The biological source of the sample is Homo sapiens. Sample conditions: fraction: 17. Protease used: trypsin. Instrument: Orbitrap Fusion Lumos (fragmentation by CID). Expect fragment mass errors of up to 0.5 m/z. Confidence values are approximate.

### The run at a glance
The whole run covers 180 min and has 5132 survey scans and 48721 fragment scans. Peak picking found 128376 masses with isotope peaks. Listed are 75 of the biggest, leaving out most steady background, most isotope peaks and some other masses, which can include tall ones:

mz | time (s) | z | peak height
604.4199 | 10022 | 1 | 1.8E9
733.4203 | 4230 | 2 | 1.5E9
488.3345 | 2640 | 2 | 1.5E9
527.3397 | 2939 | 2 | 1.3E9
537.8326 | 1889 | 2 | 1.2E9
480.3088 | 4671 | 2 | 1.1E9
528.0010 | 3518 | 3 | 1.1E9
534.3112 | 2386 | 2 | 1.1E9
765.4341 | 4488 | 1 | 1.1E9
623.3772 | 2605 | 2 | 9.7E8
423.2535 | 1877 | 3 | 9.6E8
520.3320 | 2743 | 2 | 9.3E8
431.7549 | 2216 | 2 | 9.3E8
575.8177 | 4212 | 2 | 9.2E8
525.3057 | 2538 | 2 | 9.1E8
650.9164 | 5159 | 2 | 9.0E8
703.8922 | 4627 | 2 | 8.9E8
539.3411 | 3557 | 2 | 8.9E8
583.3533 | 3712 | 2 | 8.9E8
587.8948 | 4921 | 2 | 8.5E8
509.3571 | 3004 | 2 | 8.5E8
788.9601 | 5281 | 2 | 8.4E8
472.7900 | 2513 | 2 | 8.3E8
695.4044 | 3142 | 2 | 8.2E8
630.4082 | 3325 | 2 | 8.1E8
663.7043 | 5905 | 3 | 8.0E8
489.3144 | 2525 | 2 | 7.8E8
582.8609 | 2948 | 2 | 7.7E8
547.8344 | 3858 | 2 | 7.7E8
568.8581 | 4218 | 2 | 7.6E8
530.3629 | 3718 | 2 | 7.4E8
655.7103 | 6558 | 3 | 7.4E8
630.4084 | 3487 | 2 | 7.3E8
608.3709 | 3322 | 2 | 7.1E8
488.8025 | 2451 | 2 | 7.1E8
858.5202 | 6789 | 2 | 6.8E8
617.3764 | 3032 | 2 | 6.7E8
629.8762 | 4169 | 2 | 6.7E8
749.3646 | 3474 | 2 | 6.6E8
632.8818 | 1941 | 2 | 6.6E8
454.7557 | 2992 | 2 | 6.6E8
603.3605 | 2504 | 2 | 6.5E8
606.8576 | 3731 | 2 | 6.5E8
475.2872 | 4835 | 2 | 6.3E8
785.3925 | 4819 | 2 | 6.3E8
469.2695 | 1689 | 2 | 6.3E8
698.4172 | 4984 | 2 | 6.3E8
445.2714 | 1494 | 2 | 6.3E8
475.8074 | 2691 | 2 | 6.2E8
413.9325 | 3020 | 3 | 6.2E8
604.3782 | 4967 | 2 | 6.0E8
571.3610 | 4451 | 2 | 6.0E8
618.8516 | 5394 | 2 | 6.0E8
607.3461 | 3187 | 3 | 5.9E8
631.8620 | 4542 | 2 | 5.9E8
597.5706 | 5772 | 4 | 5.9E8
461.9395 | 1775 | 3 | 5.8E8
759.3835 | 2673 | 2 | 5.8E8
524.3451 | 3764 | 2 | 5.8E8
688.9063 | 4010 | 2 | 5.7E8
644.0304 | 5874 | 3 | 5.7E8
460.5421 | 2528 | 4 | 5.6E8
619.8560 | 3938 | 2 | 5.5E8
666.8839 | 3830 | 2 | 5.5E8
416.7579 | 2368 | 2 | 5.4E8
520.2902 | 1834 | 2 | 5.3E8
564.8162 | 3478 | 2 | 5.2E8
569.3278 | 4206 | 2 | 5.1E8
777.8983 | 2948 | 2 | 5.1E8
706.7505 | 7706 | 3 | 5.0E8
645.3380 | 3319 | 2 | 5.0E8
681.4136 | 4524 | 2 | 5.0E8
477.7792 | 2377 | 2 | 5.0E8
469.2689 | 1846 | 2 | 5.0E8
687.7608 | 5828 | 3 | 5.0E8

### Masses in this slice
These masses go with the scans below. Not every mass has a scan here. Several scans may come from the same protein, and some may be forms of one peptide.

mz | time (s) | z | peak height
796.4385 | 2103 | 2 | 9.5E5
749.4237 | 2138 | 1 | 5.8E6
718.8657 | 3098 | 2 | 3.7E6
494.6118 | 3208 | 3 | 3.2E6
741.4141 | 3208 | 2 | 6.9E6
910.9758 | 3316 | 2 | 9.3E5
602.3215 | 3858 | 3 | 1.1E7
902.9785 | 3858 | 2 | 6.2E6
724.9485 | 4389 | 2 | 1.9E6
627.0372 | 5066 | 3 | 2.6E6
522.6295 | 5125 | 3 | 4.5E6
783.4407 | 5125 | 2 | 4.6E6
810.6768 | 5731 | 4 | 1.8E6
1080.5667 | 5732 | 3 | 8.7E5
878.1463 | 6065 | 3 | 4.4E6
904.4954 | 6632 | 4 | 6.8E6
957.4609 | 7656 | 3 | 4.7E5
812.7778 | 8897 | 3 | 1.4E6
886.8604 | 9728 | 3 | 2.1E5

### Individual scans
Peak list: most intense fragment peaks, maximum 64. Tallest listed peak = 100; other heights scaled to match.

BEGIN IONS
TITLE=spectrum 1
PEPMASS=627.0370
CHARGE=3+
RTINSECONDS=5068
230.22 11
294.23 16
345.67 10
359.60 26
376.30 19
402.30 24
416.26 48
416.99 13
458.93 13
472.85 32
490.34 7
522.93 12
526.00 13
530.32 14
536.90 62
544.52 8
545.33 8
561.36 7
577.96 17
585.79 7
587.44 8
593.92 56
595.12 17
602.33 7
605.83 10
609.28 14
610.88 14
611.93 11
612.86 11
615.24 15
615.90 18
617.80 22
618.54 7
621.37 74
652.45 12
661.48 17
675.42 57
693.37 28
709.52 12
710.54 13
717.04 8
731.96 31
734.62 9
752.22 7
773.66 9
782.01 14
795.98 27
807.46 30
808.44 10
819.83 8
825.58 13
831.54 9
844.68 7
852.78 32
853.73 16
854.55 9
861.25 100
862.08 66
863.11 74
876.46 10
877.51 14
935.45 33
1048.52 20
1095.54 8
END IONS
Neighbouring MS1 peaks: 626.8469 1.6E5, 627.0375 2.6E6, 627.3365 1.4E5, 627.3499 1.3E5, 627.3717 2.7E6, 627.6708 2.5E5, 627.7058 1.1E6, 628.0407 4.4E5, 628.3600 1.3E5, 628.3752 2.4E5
Fragment assignments: 621.37 = parent-H2O 3+; 536.90 = b5 2+; 675.42 = b7 2+; 593.92 = b6 2+; 416.26 = b3 2+; 935.45 = y7; 472.85 = b4 2+; 852.78 = b10 2+; 731.96 = b8 2+; 807.46 = y6; 693.37 = y5; 795.98 = b9 2+; 1048.52 = y8; 294.23 = b1 2+; 530.32 = y4; 808.44 = y6 13C; 831.54 = b3; 587.44 = b1
Likeliest peptide: (tmt)-K(tmt)MLLQNYLQNR
Reliability: 0.99

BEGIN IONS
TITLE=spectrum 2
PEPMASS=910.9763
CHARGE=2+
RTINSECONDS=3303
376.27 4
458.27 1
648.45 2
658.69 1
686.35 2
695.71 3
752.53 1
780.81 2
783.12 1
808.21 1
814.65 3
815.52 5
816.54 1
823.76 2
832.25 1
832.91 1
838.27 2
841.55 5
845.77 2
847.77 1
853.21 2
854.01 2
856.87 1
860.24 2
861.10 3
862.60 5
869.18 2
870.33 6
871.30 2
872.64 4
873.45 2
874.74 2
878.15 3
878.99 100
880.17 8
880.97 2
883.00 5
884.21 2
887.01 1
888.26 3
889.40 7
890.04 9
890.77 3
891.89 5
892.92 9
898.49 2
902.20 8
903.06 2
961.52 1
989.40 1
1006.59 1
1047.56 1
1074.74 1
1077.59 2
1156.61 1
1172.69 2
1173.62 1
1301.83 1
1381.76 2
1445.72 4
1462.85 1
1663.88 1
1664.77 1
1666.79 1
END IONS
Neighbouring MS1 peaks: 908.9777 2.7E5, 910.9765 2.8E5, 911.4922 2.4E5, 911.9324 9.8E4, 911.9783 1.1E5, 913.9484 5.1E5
Fragment assignments: 902.20 = parent-H2O 2+; 815.52 = b6; 1445.72 = b12; 376.27 = y1; 686.35 = b5; 898.49 = b7-H2O; 816.54 = b6 13C
Likeliest peptide: (tmt)-VGNGEETPM(ox)IGDK(tmt)
Reliability: 0.90

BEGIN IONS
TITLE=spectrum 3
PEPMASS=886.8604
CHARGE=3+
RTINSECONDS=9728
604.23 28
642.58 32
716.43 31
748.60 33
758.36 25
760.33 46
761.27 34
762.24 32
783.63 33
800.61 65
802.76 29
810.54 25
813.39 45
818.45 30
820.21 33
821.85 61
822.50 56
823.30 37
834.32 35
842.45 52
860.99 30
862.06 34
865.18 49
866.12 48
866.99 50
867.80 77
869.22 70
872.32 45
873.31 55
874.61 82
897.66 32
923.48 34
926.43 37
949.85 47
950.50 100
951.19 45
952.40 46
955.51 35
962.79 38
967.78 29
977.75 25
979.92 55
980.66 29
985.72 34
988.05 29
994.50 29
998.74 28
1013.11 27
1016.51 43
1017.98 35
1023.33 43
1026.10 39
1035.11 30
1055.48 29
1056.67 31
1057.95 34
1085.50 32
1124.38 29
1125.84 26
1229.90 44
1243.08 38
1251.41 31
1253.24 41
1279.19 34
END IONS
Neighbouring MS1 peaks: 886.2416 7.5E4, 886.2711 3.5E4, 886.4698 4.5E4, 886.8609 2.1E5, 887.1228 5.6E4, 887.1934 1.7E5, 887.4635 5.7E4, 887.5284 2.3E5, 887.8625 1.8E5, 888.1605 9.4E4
Fragment assignments: 822.50 = y12 2+; 866.99 = b12 2+; 1016.51 = b8; 1243.08 = b19 2+; 926.43 = y8; 716.43 = y10 2+; 1013.11 = y16-H2O 2+
Likeliest peptide: (tmt)-ALAMTALDVIFK(tmt)PELLEGIR
Reliability: 0.90

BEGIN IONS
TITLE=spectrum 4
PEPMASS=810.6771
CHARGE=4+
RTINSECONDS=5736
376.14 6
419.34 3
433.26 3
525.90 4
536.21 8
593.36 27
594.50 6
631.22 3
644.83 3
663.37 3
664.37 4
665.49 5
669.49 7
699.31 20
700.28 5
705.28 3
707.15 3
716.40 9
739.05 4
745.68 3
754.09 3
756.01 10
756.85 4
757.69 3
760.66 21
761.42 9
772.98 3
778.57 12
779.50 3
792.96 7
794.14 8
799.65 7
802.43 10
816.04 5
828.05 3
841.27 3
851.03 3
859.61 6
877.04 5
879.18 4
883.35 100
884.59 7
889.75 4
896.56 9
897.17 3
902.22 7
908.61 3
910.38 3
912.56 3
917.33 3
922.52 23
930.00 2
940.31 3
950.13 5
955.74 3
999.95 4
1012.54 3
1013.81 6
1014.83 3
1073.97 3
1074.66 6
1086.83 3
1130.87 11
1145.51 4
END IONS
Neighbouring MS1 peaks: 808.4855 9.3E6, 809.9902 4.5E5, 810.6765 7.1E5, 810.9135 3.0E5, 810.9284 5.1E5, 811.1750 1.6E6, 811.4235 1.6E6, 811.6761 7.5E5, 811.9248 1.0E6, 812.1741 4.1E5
Fragment assignments: 883.35 = b23 3+; 593.36 = y3; 778.57 = y5; 1130.87 = b19 2+; 536.21 = y2; 669.49 = b4; 594.50 = y3 13C; 664.37 = y4; 779.50 = y5 13C
Likeliest peptide: (tmt)-VILNPVNAGQPLHASNYELSDNAGC(cam)K(tmt)
Reliability: 0.90

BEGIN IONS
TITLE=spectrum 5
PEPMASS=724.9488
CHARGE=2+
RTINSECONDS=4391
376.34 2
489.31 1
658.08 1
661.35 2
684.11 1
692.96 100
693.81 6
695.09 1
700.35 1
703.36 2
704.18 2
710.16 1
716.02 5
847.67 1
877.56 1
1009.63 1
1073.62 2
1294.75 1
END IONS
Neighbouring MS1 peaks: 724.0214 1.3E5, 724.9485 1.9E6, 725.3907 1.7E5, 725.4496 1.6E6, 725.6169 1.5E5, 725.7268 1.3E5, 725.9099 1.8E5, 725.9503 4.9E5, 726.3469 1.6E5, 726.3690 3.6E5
Fragment assignments: 716.02 = parent-H2O 2+; 376.34 = y1; 1073.62 = b7; 700.35 = b4; 489.31 = y2
Likeliest peptide: (tmt)-TLQQM(ox)LLK(tmt)
Reliability: 0.90

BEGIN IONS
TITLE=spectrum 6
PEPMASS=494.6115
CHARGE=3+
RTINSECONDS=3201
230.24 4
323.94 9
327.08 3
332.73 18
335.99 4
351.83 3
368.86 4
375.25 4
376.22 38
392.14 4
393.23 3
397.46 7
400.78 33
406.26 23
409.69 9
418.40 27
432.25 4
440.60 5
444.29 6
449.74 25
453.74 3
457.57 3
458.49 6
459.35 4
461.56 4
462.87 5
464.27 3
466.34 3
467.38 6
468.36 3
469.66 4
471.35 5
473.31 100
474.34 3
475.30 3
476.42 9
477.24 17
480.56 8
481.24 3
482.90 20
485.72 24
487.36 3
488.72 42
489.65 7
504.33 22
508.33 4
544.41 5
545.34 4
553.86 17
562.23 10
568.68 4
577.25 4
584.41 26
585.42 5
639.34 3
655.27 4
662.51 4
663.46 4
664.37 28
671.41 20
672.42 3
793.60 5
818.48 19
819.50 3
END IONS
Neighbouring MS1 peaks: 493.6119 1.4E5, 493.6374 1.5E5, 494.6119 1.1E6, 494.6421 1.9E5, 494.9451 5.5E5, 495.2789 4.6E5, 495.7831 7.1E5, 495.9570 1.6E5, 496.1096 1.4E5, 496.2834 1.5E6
Fragment assignments: 488.72 = parent-H2O 3+; 376.22 = y1; 400.78 = b5-H2O 2+; 664.37 = y3; 584.41 = b3; 449.74 = y5 2+; 406.26 = y4 2+; 504.33 = y2; 671.41 = b4; 818.48 = b5; 332.73 = y3 2+; 553.86 = b7 2+; 409.69 = b5 2+; 585.42 = b3 13C; 471.35 = b2; 819.50 = b5 13C; 672.42 = b4 13C
Likeliest peptide: (tmt)-LQISM(ox)C(cam)QK(tmt)
Reliability: 0.99

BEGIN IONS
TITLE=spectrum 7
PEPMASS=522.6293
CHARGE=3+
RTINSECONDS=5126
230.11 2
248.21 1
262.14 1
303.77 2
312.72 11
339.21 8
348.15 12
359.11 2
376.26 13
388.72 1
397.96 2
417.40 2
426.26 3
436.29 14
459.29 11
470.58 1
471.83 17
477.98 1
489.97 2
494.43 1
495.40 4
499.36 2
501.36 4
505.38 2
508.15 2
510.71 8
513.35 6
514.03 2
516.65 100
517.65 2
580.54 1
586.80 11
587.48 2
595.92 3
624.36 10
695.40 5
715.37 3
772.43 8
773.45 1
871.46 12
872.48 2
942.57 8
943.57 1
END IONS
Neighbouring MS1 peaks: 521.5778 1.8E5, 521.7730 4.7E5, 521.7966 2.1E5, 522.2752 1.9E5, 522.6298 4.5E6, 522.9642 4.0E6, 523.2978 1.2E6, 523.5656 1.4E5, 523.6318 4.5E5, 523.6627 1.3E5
Fragment assignments: 516.65 = parent-H2O 3+; 471.83 = b7 2+; 436.29 = b6 2+; 376.26 = y1; 871.46 = b6; 348.15 = y4 2+; 312.72 = y3 2+; 586.80 = b9-H2O 2+; 459.29 = a2; 624.36 = y3; 772.43 = b5; 942.57 = b7; 513.35 = b8-H2O 2+; 695.40 = y4; 595.92 = b9 2+; 426.26 = y6 2+; 715.37 = b4; 872.48 = b6 13C; 397.96 = y5 2+; 773.45 = b5 13C; 943.57 = b7 13C
Likeliest peptide: (tmt)-AWDIGVATM(ox)K(tmt)
Reliability: 0.99

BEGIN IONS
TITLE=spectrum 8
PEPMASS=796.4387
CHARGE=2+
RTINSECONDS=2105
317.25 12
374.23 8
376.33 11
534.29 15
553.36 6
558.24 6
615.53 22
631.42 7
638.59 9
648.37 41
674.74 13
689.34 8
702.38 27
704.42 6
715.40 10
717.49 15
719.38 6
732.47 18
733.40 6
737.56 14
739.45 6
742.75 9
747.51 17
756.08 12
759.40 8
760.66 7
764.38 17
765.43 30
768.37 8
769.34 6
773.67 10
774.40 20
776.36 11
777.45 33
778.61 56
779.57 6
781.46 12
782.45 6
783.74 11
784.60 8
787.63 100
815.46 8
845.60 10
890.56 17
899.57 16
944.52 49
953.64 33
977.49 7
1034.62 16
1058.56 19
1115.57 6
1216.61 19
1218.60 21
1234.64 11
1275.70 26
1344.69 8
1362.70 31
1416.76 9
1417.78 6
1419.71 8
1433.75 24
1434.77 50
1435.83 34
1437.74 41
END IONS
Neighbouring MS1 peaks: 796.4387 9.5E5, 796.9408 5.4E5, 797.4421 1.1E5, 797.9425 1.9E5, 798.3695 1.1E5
Fragment assignments: none
Likeliest peptide: none found

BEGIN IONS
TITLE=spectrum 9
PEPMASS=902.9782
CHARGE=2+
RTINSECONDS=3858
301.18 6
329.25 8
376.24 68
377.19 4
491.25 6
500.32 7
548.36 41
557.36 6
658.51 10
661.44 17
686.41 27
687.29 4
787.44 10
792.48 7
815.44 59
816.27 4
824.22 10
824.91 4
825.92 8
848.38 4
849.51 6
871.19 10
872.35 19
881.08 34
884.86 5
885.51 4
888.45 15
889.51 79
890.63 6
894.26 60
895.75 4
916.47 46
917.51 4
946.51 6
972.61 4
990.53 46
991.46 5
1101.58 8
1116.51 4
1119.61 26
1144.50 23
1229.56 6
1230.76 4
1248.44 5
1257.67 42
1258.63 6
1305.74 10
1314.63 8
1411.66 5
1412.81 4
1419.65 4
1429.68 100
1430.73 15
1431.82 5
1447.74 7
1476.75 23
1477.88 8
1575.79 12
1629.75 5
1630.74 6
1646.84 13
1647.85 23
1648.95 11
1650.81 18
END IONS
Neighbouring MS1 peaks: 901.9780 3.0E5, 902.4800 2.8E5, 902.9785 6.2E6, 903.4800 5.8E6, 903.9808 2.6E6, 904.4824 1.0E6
Relative to scan 2, the neutral mass is about 16.00 Da lighter. The peaks in common include scan 2's b5, b6 and y1. Shifted by that mass: scan 2's b12 to 1429.68.
Fragment assignments: 1429.68 = b12; 889.51 = y6; 376.24 = y1; 894.26 = parent-H2O 2+; 815.44 = b6; 990.53 = y7; 916.47 = b7; 1257.67 = b10; 548.36 = y3; 686.41 = b5; 1119.61 = y8; 1144.50 = b9; 1476.75 = y12; 661.44 = y4; 1430.73 = b12 13C; 888.45 = a7; 658.51 = a5; 1305.74 = y10; 787.44 = a6; 1101.58 = y8-H2O; 329.25 = b1; 1314.63 = b11; 1477.88 = y12 13C; 500.32 = b3; 792.48 = y5; 890.63 = y6 13C; 557.36 = b4; 1258.63 = b10 13C; 1229.56 = a10; 491.25 = y2; 301.18 = a1; 1411.66 = b12-H2O; 991.46 = y7 13C; 1116.51 = a9; 816.27 = b6 13C; 972.61 = y7-H2O; 917.51 = b7 13C; 1419.65 = y11; 687.29 = b5 13C; 377.19 = y1 13C
Likeliest peptide: (tmt)-VGNGEETPMIGDK(tmt)
Reliability: 0.99

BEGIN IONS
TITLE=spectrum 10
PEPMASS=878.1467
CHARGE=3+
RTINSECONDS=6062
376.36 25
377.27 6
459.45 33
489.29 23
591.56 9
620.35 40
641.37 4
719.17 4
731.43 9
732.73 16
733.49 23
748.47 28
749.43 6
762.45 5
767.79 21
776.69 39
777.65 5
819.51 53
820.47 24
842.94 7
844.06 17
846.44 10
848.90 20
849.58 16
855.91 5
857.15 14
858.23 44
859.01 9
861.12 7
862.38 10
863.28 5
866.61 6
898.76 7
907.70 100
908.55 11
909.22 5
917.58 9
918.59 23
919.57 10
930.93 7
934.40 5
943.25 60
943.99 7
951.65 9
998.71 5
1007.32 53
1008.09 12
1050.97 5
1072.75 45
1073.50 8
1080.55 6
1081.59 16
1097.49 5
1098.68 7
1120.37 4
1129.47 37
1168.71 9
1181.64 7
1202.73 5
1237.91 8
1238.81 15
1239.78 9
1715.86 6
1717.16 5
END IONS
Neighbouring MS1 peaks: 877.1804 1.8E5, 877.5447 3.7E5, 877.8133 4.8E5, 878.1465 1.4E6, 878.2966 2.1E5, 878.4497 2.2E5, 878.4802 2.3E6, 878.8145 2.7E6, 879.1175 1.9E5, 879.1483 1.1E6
Fragment assignments: 907.70 = b12 2+; 943.25 = b13 2+; 819.51 = y5; 1007.32 = b14 2+; 1072.75 = b15 2+; 858.23 = b11 2+; 620.35 = y3; 776.69 = b10 2+; 1129.47 = b16 2+; 459.45 = b4 2+; 748.47 = y4; 376.36 = y1; 820.47 = y5 13C; 918.59 = y6; 489.29 = y2; 848.90 = b11-H2O 2+; 732.73 = b9 2+; 1081.59 = y7; 1238.81 = b7; 919.57 = y6 13C; 917.58 = b4; 591.56 = b6 2+; 1239.78 = b7 13C; 731.43 = y4-NH3; 1168.71 = y8; 1181.64 = b6; 1715.86 = y13; 1080.55 = b5; 377.27 = y1 13C; 749.43 = y4 13C
Likeliest peptide: (tmt)-NK(tmt)TDYTGPESYVAQMIK(tmt)
Reliability: 0.99

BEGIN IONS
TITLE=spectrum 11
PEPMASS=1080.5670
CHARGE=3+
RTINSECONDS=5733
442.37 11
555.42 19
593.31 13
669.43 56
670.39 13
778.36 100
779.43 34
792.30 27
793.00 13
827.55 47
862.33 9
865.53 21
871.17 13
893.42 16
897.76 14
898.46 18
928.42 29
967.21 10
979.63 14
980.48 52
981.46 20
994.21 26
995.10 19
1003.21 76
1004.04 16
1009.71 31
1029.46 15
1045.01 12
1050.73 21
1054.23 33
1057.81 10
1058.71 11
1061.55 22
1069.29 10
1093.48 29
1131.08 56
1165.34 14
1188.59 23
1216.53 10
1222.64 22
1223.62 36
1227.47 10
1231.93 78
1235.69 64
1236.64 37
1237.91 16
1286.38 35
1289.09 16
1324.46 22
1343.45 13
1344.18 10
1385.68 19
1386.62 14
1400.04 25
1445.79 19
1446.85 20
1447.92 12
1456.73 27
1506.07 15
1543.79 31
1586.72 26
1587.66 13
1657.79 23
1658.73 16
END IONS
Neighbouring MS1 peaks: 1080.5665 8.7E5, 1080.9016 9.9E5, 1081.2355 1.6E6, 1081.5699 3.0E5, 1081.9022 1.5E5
The same neutral mass as scan 4, at another charge and at about the same time. Shared peaks include that scan's b4, y3 and y5.
Fragment assignments: 778.36 = y5; 1231.93 = b21 2+; 1003.21 = y16 2+; 1235.69 = b10; 1131.08 = y19 2+ or b19 2+; 669.43 = b4; 980.48 = y7; 827.55 = b14 2+; 1236.64 = b10 13C; 1286.38 = y22 2+; 779.43 = y5 13C; 1009.71 = b17 2+; 1093.48 = y8; 1456.73 = y25 2+; 792.30 = b13 2+ or y20 3+; 1586.72 = y12; 1400.04 = y24 2+; 1657.79 = y13; 1324.46 = b23 2+; 1222.64 = y9; 865.53 = b6; 1050.73 = b8; 1446.85 = b12 13C; 981.46 = y7 13C; 555.42 = b3; 1445.79 = b12; 1385.68 = y10; 1289.09 = b22 2+; 1237.91 = y21 2+; 1658.73 = y13 13C; 893.42 = y6; 1165.34 = b20-H2O 2+; 897.76 = y14 2+; 1386.62 = y10 13C; 979.63 = b7; 1587.66 = y12 13C; 871.17 = b15 2+; 593.31 = y3; 670.39 = b4 13C; 442.37 = b2; 1344.18 = b24-NH3 2+ or b24-H2O 2+
Likeliest peptide: (tmt)-VILNPVNAGQPLHASNYELSDNAGC(cam)K(tmt)
Reliability: 0.99

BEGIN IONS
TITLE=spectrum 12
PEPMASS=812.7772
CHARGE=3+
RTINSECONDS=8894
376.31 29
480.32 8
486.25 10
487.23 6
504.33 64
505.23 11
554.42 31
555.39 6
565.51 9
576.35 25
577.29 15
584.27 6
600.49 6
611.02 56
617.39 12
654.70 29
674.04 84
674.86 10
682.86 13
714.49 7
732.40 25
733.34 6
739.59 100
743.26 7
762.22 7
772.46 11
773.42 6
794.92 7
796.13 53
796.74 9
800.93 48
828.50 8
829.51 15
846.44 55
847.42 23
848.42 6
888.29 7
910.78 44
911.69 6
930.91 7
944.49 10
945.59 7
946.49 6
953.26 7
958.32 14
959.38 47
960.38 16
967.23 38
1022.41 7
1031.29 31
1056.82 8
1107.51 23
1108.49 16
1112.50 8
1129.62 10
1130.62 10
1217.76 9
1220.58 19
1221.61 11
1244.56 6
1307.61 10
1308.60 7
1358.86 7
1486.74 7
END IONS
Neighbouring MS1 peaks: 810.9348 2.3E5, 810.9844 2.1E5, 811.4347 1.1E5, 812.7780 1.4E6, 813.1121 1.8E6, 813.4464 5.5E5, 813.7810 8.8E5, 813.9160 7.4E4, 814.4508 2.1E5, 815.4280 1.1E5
Fragment assignments: 739.59 = b13 2+; 674.04 = b12-H2O 2+; 504.33 = y2; 611.02 = b10 2+; 846.44 = y5; 796.13 = b14 2+; 959.38 = y6; 910.78 = b16 2+; 967.23 = b17 2+; 1031.29 = b18 2+; 554.42 = b9 2+; 654.70 = b11 2+; 376.31 = y1; 576.35 = b4; 732.40 = y4; 1107.51 = b9; 847.42 = y5 13C; 1220.58 = b10; 1108.49 = b9 13C; 960.38 = y6 13C; 829.51 = y5-NH3; 682.86 = b12 2+; 617.39 = y3; 1221.61 = b10 13C; 505.23 = y2 13C; 772.46 = b6; 486.25 = y2-H2O; 1307.61 = b11; 944.49 = b8; 1129.62 = y8; 565.51 = y8 2+; 828.50 = y5-H2O; 480.32 = y6 2+; 945.59 = b8 13C; 1308.60 = b11 13C; 714.49 = y4-H2O; 930.91 = y15 2+; 733.34 = y4 13C; 773.42 = b6 13C
Likeliest peptide: (tmt)-GSAMPVDGYISGLLNDIQK(tmt)
Reliability: 0.99

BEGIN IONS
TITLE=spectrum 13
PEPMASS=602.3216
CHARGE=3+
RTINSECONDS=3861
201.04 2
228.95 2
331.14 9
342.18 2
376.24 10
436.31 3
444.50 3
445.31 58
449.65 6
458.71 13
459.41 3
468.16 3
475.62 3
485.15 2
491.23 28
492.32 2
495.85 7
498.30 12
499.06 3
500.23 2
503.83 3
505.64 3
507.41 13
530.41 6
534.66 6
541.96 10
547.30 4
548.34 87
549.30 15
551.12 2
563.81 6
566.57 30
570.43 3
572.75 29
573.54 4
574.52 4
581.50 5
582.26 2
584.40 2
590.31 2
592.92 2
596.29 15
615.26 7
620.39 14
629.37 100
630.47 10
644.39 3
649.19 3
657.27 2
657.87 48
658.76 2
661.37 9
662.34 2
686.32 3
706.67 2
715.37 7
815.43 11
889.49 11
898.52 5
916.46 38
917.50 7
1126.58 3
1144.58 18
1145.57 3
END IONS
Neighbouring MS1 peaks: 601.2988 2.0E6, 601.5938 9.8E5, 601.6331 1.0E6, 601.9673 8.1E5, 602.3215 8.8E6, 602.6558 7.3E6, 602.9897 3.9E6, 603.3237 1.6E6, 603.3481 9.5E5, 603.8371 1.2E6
The same neutral mass as scan 9, at another charge and at about the same time. Shared peaks include that scan's b6, b7, b9, y1, y2, y3, y4 and y6.
Fragment assignments: 629.37 = b10 2+; 548.34 = y3; 445.31 = y6 2+; 657.87 = b11 2+; 916.46 = b7; 572.75 = b9 2+; 491.23 = y2; 1144.58 = b9; 549.30 = y3 13C; 596.29 = parent-H2O 3+; 620.39 = b10-H2O 2+; 507.41 = b8 2+; 458.71 = b7 2+; 498.30 = b8-H2O 2+; 815.43 = b6; 889.49 = y6; 376.24 = y1; 331.14 = y4 2+; 661.37 = y4; 715.37 = b12 2+; 917.50 = b7 13C; 495.85 = y7 2+; 530.41 = y3-H2O; 563.81 = b9-H2O 2+; 898.52 = b7-H2O; 436.31 = y6-H2O 2+; 1126.58 = b9-H2O; 1145.57 = b9 13C; 686.32 = b5; 492.32 = y2 13C; 662.34 = y4 13C
Likeliest peptide: (tmt)-VGNGEETPMIGDK(tmt)
Reliability: 0.99

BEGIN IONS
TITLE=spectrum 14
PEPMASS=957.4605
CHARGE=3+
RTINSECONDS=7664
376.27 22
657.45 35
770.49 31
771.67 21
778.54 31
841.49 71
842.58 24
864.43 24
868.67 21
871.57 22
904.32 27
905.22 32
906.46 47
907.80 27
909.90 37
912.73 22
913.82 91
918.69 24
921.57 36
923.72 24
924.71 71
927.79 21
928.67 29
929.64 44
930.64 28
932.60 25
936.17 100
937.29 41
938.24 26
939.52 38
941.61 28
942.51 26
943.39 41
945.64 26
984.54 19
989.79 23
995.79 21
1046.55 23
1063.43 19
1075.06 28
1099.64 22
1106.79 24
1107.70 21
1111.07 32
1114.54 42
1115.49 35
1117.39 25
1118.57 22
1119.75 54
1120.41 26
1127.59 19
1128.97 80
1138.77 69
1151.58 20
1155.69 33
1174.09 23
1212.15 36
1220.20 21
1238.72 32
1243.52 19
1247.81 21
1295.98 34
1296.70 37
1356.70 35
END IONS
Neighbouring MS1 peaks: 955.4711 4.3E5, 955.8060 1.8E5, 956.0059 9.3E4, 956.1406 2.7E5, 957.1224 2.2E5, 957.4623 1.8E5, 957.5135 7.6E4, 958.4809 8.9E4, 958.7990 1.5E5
Fragment assignments: 657.45 = y4; 770.49 = y5; 376.27 = y1; 984.54 = b7-NH3 or b15-H2O 2+
Likeliest peptide: (tmt)-IEDLN(deam)EGM(ox)DFDTMDIDLPPSK(tmt)
Reliability: 0.50
Other possibilities: anything else (prob. 0.50)

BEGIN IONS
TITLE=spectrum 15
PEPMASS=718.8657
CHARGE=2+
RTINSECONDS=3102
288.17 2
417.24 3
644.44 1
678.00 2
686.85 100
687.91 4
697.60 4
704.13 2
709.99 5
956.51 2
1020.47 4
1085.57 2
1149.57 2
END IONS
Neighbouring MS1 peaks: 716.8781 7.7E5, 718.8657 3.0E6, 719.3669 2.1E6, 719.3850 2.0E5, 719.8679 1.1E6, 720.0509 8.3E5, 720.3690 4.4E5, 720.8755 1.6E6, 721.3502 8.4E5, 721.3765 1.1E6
Fragment assignments: 709.99 = parent-H2O 2+; 1020.47 = b7; 417.24 = y3; 288.17 = y2; 1149.57 = b8
Likeliest peptide: (tmt)-DLTQM(ox)ADELR
Reliability: 0.60
Other possibilities: (tmt)-SIEEAM(ox)NEIR (prob. 0.20); anything else (prob. 0.20)

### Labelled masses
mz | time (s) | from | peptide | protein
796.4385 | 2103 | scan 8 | unlabelled | -
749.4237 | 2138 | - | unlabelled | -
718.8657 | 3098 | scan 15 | (tmt)-DLTQM(ox)ADELR (uncertain) | NAA10, if the peptide is right
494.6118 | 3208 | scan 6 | (tmt)-LQISM(ox)C(cam)QK(tmt) | FKBP5
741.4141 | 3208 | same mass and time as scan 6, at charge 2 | (tmt)-LQISM(ox)C(cam)QK(tmt) | FKBP5
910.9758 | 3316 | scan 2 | (tmt)-VGNGEETPM(ox)IGDK(tmt) | FKBP5
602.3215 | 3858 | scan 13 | (tmt)-VGNGEETPMIGDK(tmt) | FKBP5
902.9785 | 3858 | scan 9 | (tmt)-VGNGEETPMIGDK(tmt) | FKBP5
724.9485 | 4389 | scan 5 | (tmt)-TLQQM(ox)LLK(tmt) | ITPR3
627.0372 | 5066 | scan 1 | (tmt)-K(tmt)MLLQNYLQNR | ITPR3
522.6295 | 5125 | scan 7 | (tmt)-AWDIGVATM(ox)K(tmt) | FKBP5
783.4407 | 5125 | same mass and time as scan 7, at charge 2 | (tmt)-AWDIGVATM(ox)K(tmt) | FKBP5
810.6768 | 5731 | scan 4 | (tmt)-VILNPVNAGQPLHASNYELSDNAGC(cam)K(tmt) | ITPR3
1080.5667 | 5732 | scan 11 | (tmt)-VILNPVNAGQPLHASNYELSDNAGC(cam)K(tmt) | ITPR3
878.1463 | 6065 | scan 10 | (tmt)-NK(tmt)TDYTGPESYVAQMIK(tmt) | ITPR3
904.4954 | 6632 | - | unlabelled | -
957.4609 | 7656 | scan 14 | (tmt)-IEDLN(deam)EGM(ox)DFDTMDIDLPPSK(tmt) (uncertain) | STAG2, if the peptide is right
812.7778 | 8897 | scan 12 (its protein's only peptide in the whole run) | (tmt)-GSAMPVDGYISGLLNDIQK(tmt) | PAK6 (rests on one peptide)
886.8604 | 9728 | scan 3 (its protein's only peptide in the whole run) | (tmt)-ALAMTALDVIFK(tmt)PELLEGIR | PM20D2 (rests on one peptide)

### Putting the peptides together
- Scans 1, 4, 5, 10 and 11: 4 peptides of Inositol 1,4,5-trisphosphate-gated calcium channel ITPR3 (ITPR3, Q14573). These scans cover residues 183-208, 1668-1675, 1688-1698 and 2579-2595 of its 2671 residues.
- Scans 2, 6, 7, 9 and 13: 3 peptides of Peptidyl-prolyl cis-trans isomerase FKBP5 (FKBP5, Q13451). These scans cover residues 40-52, 89-98 and 389-396 of its 457 residues.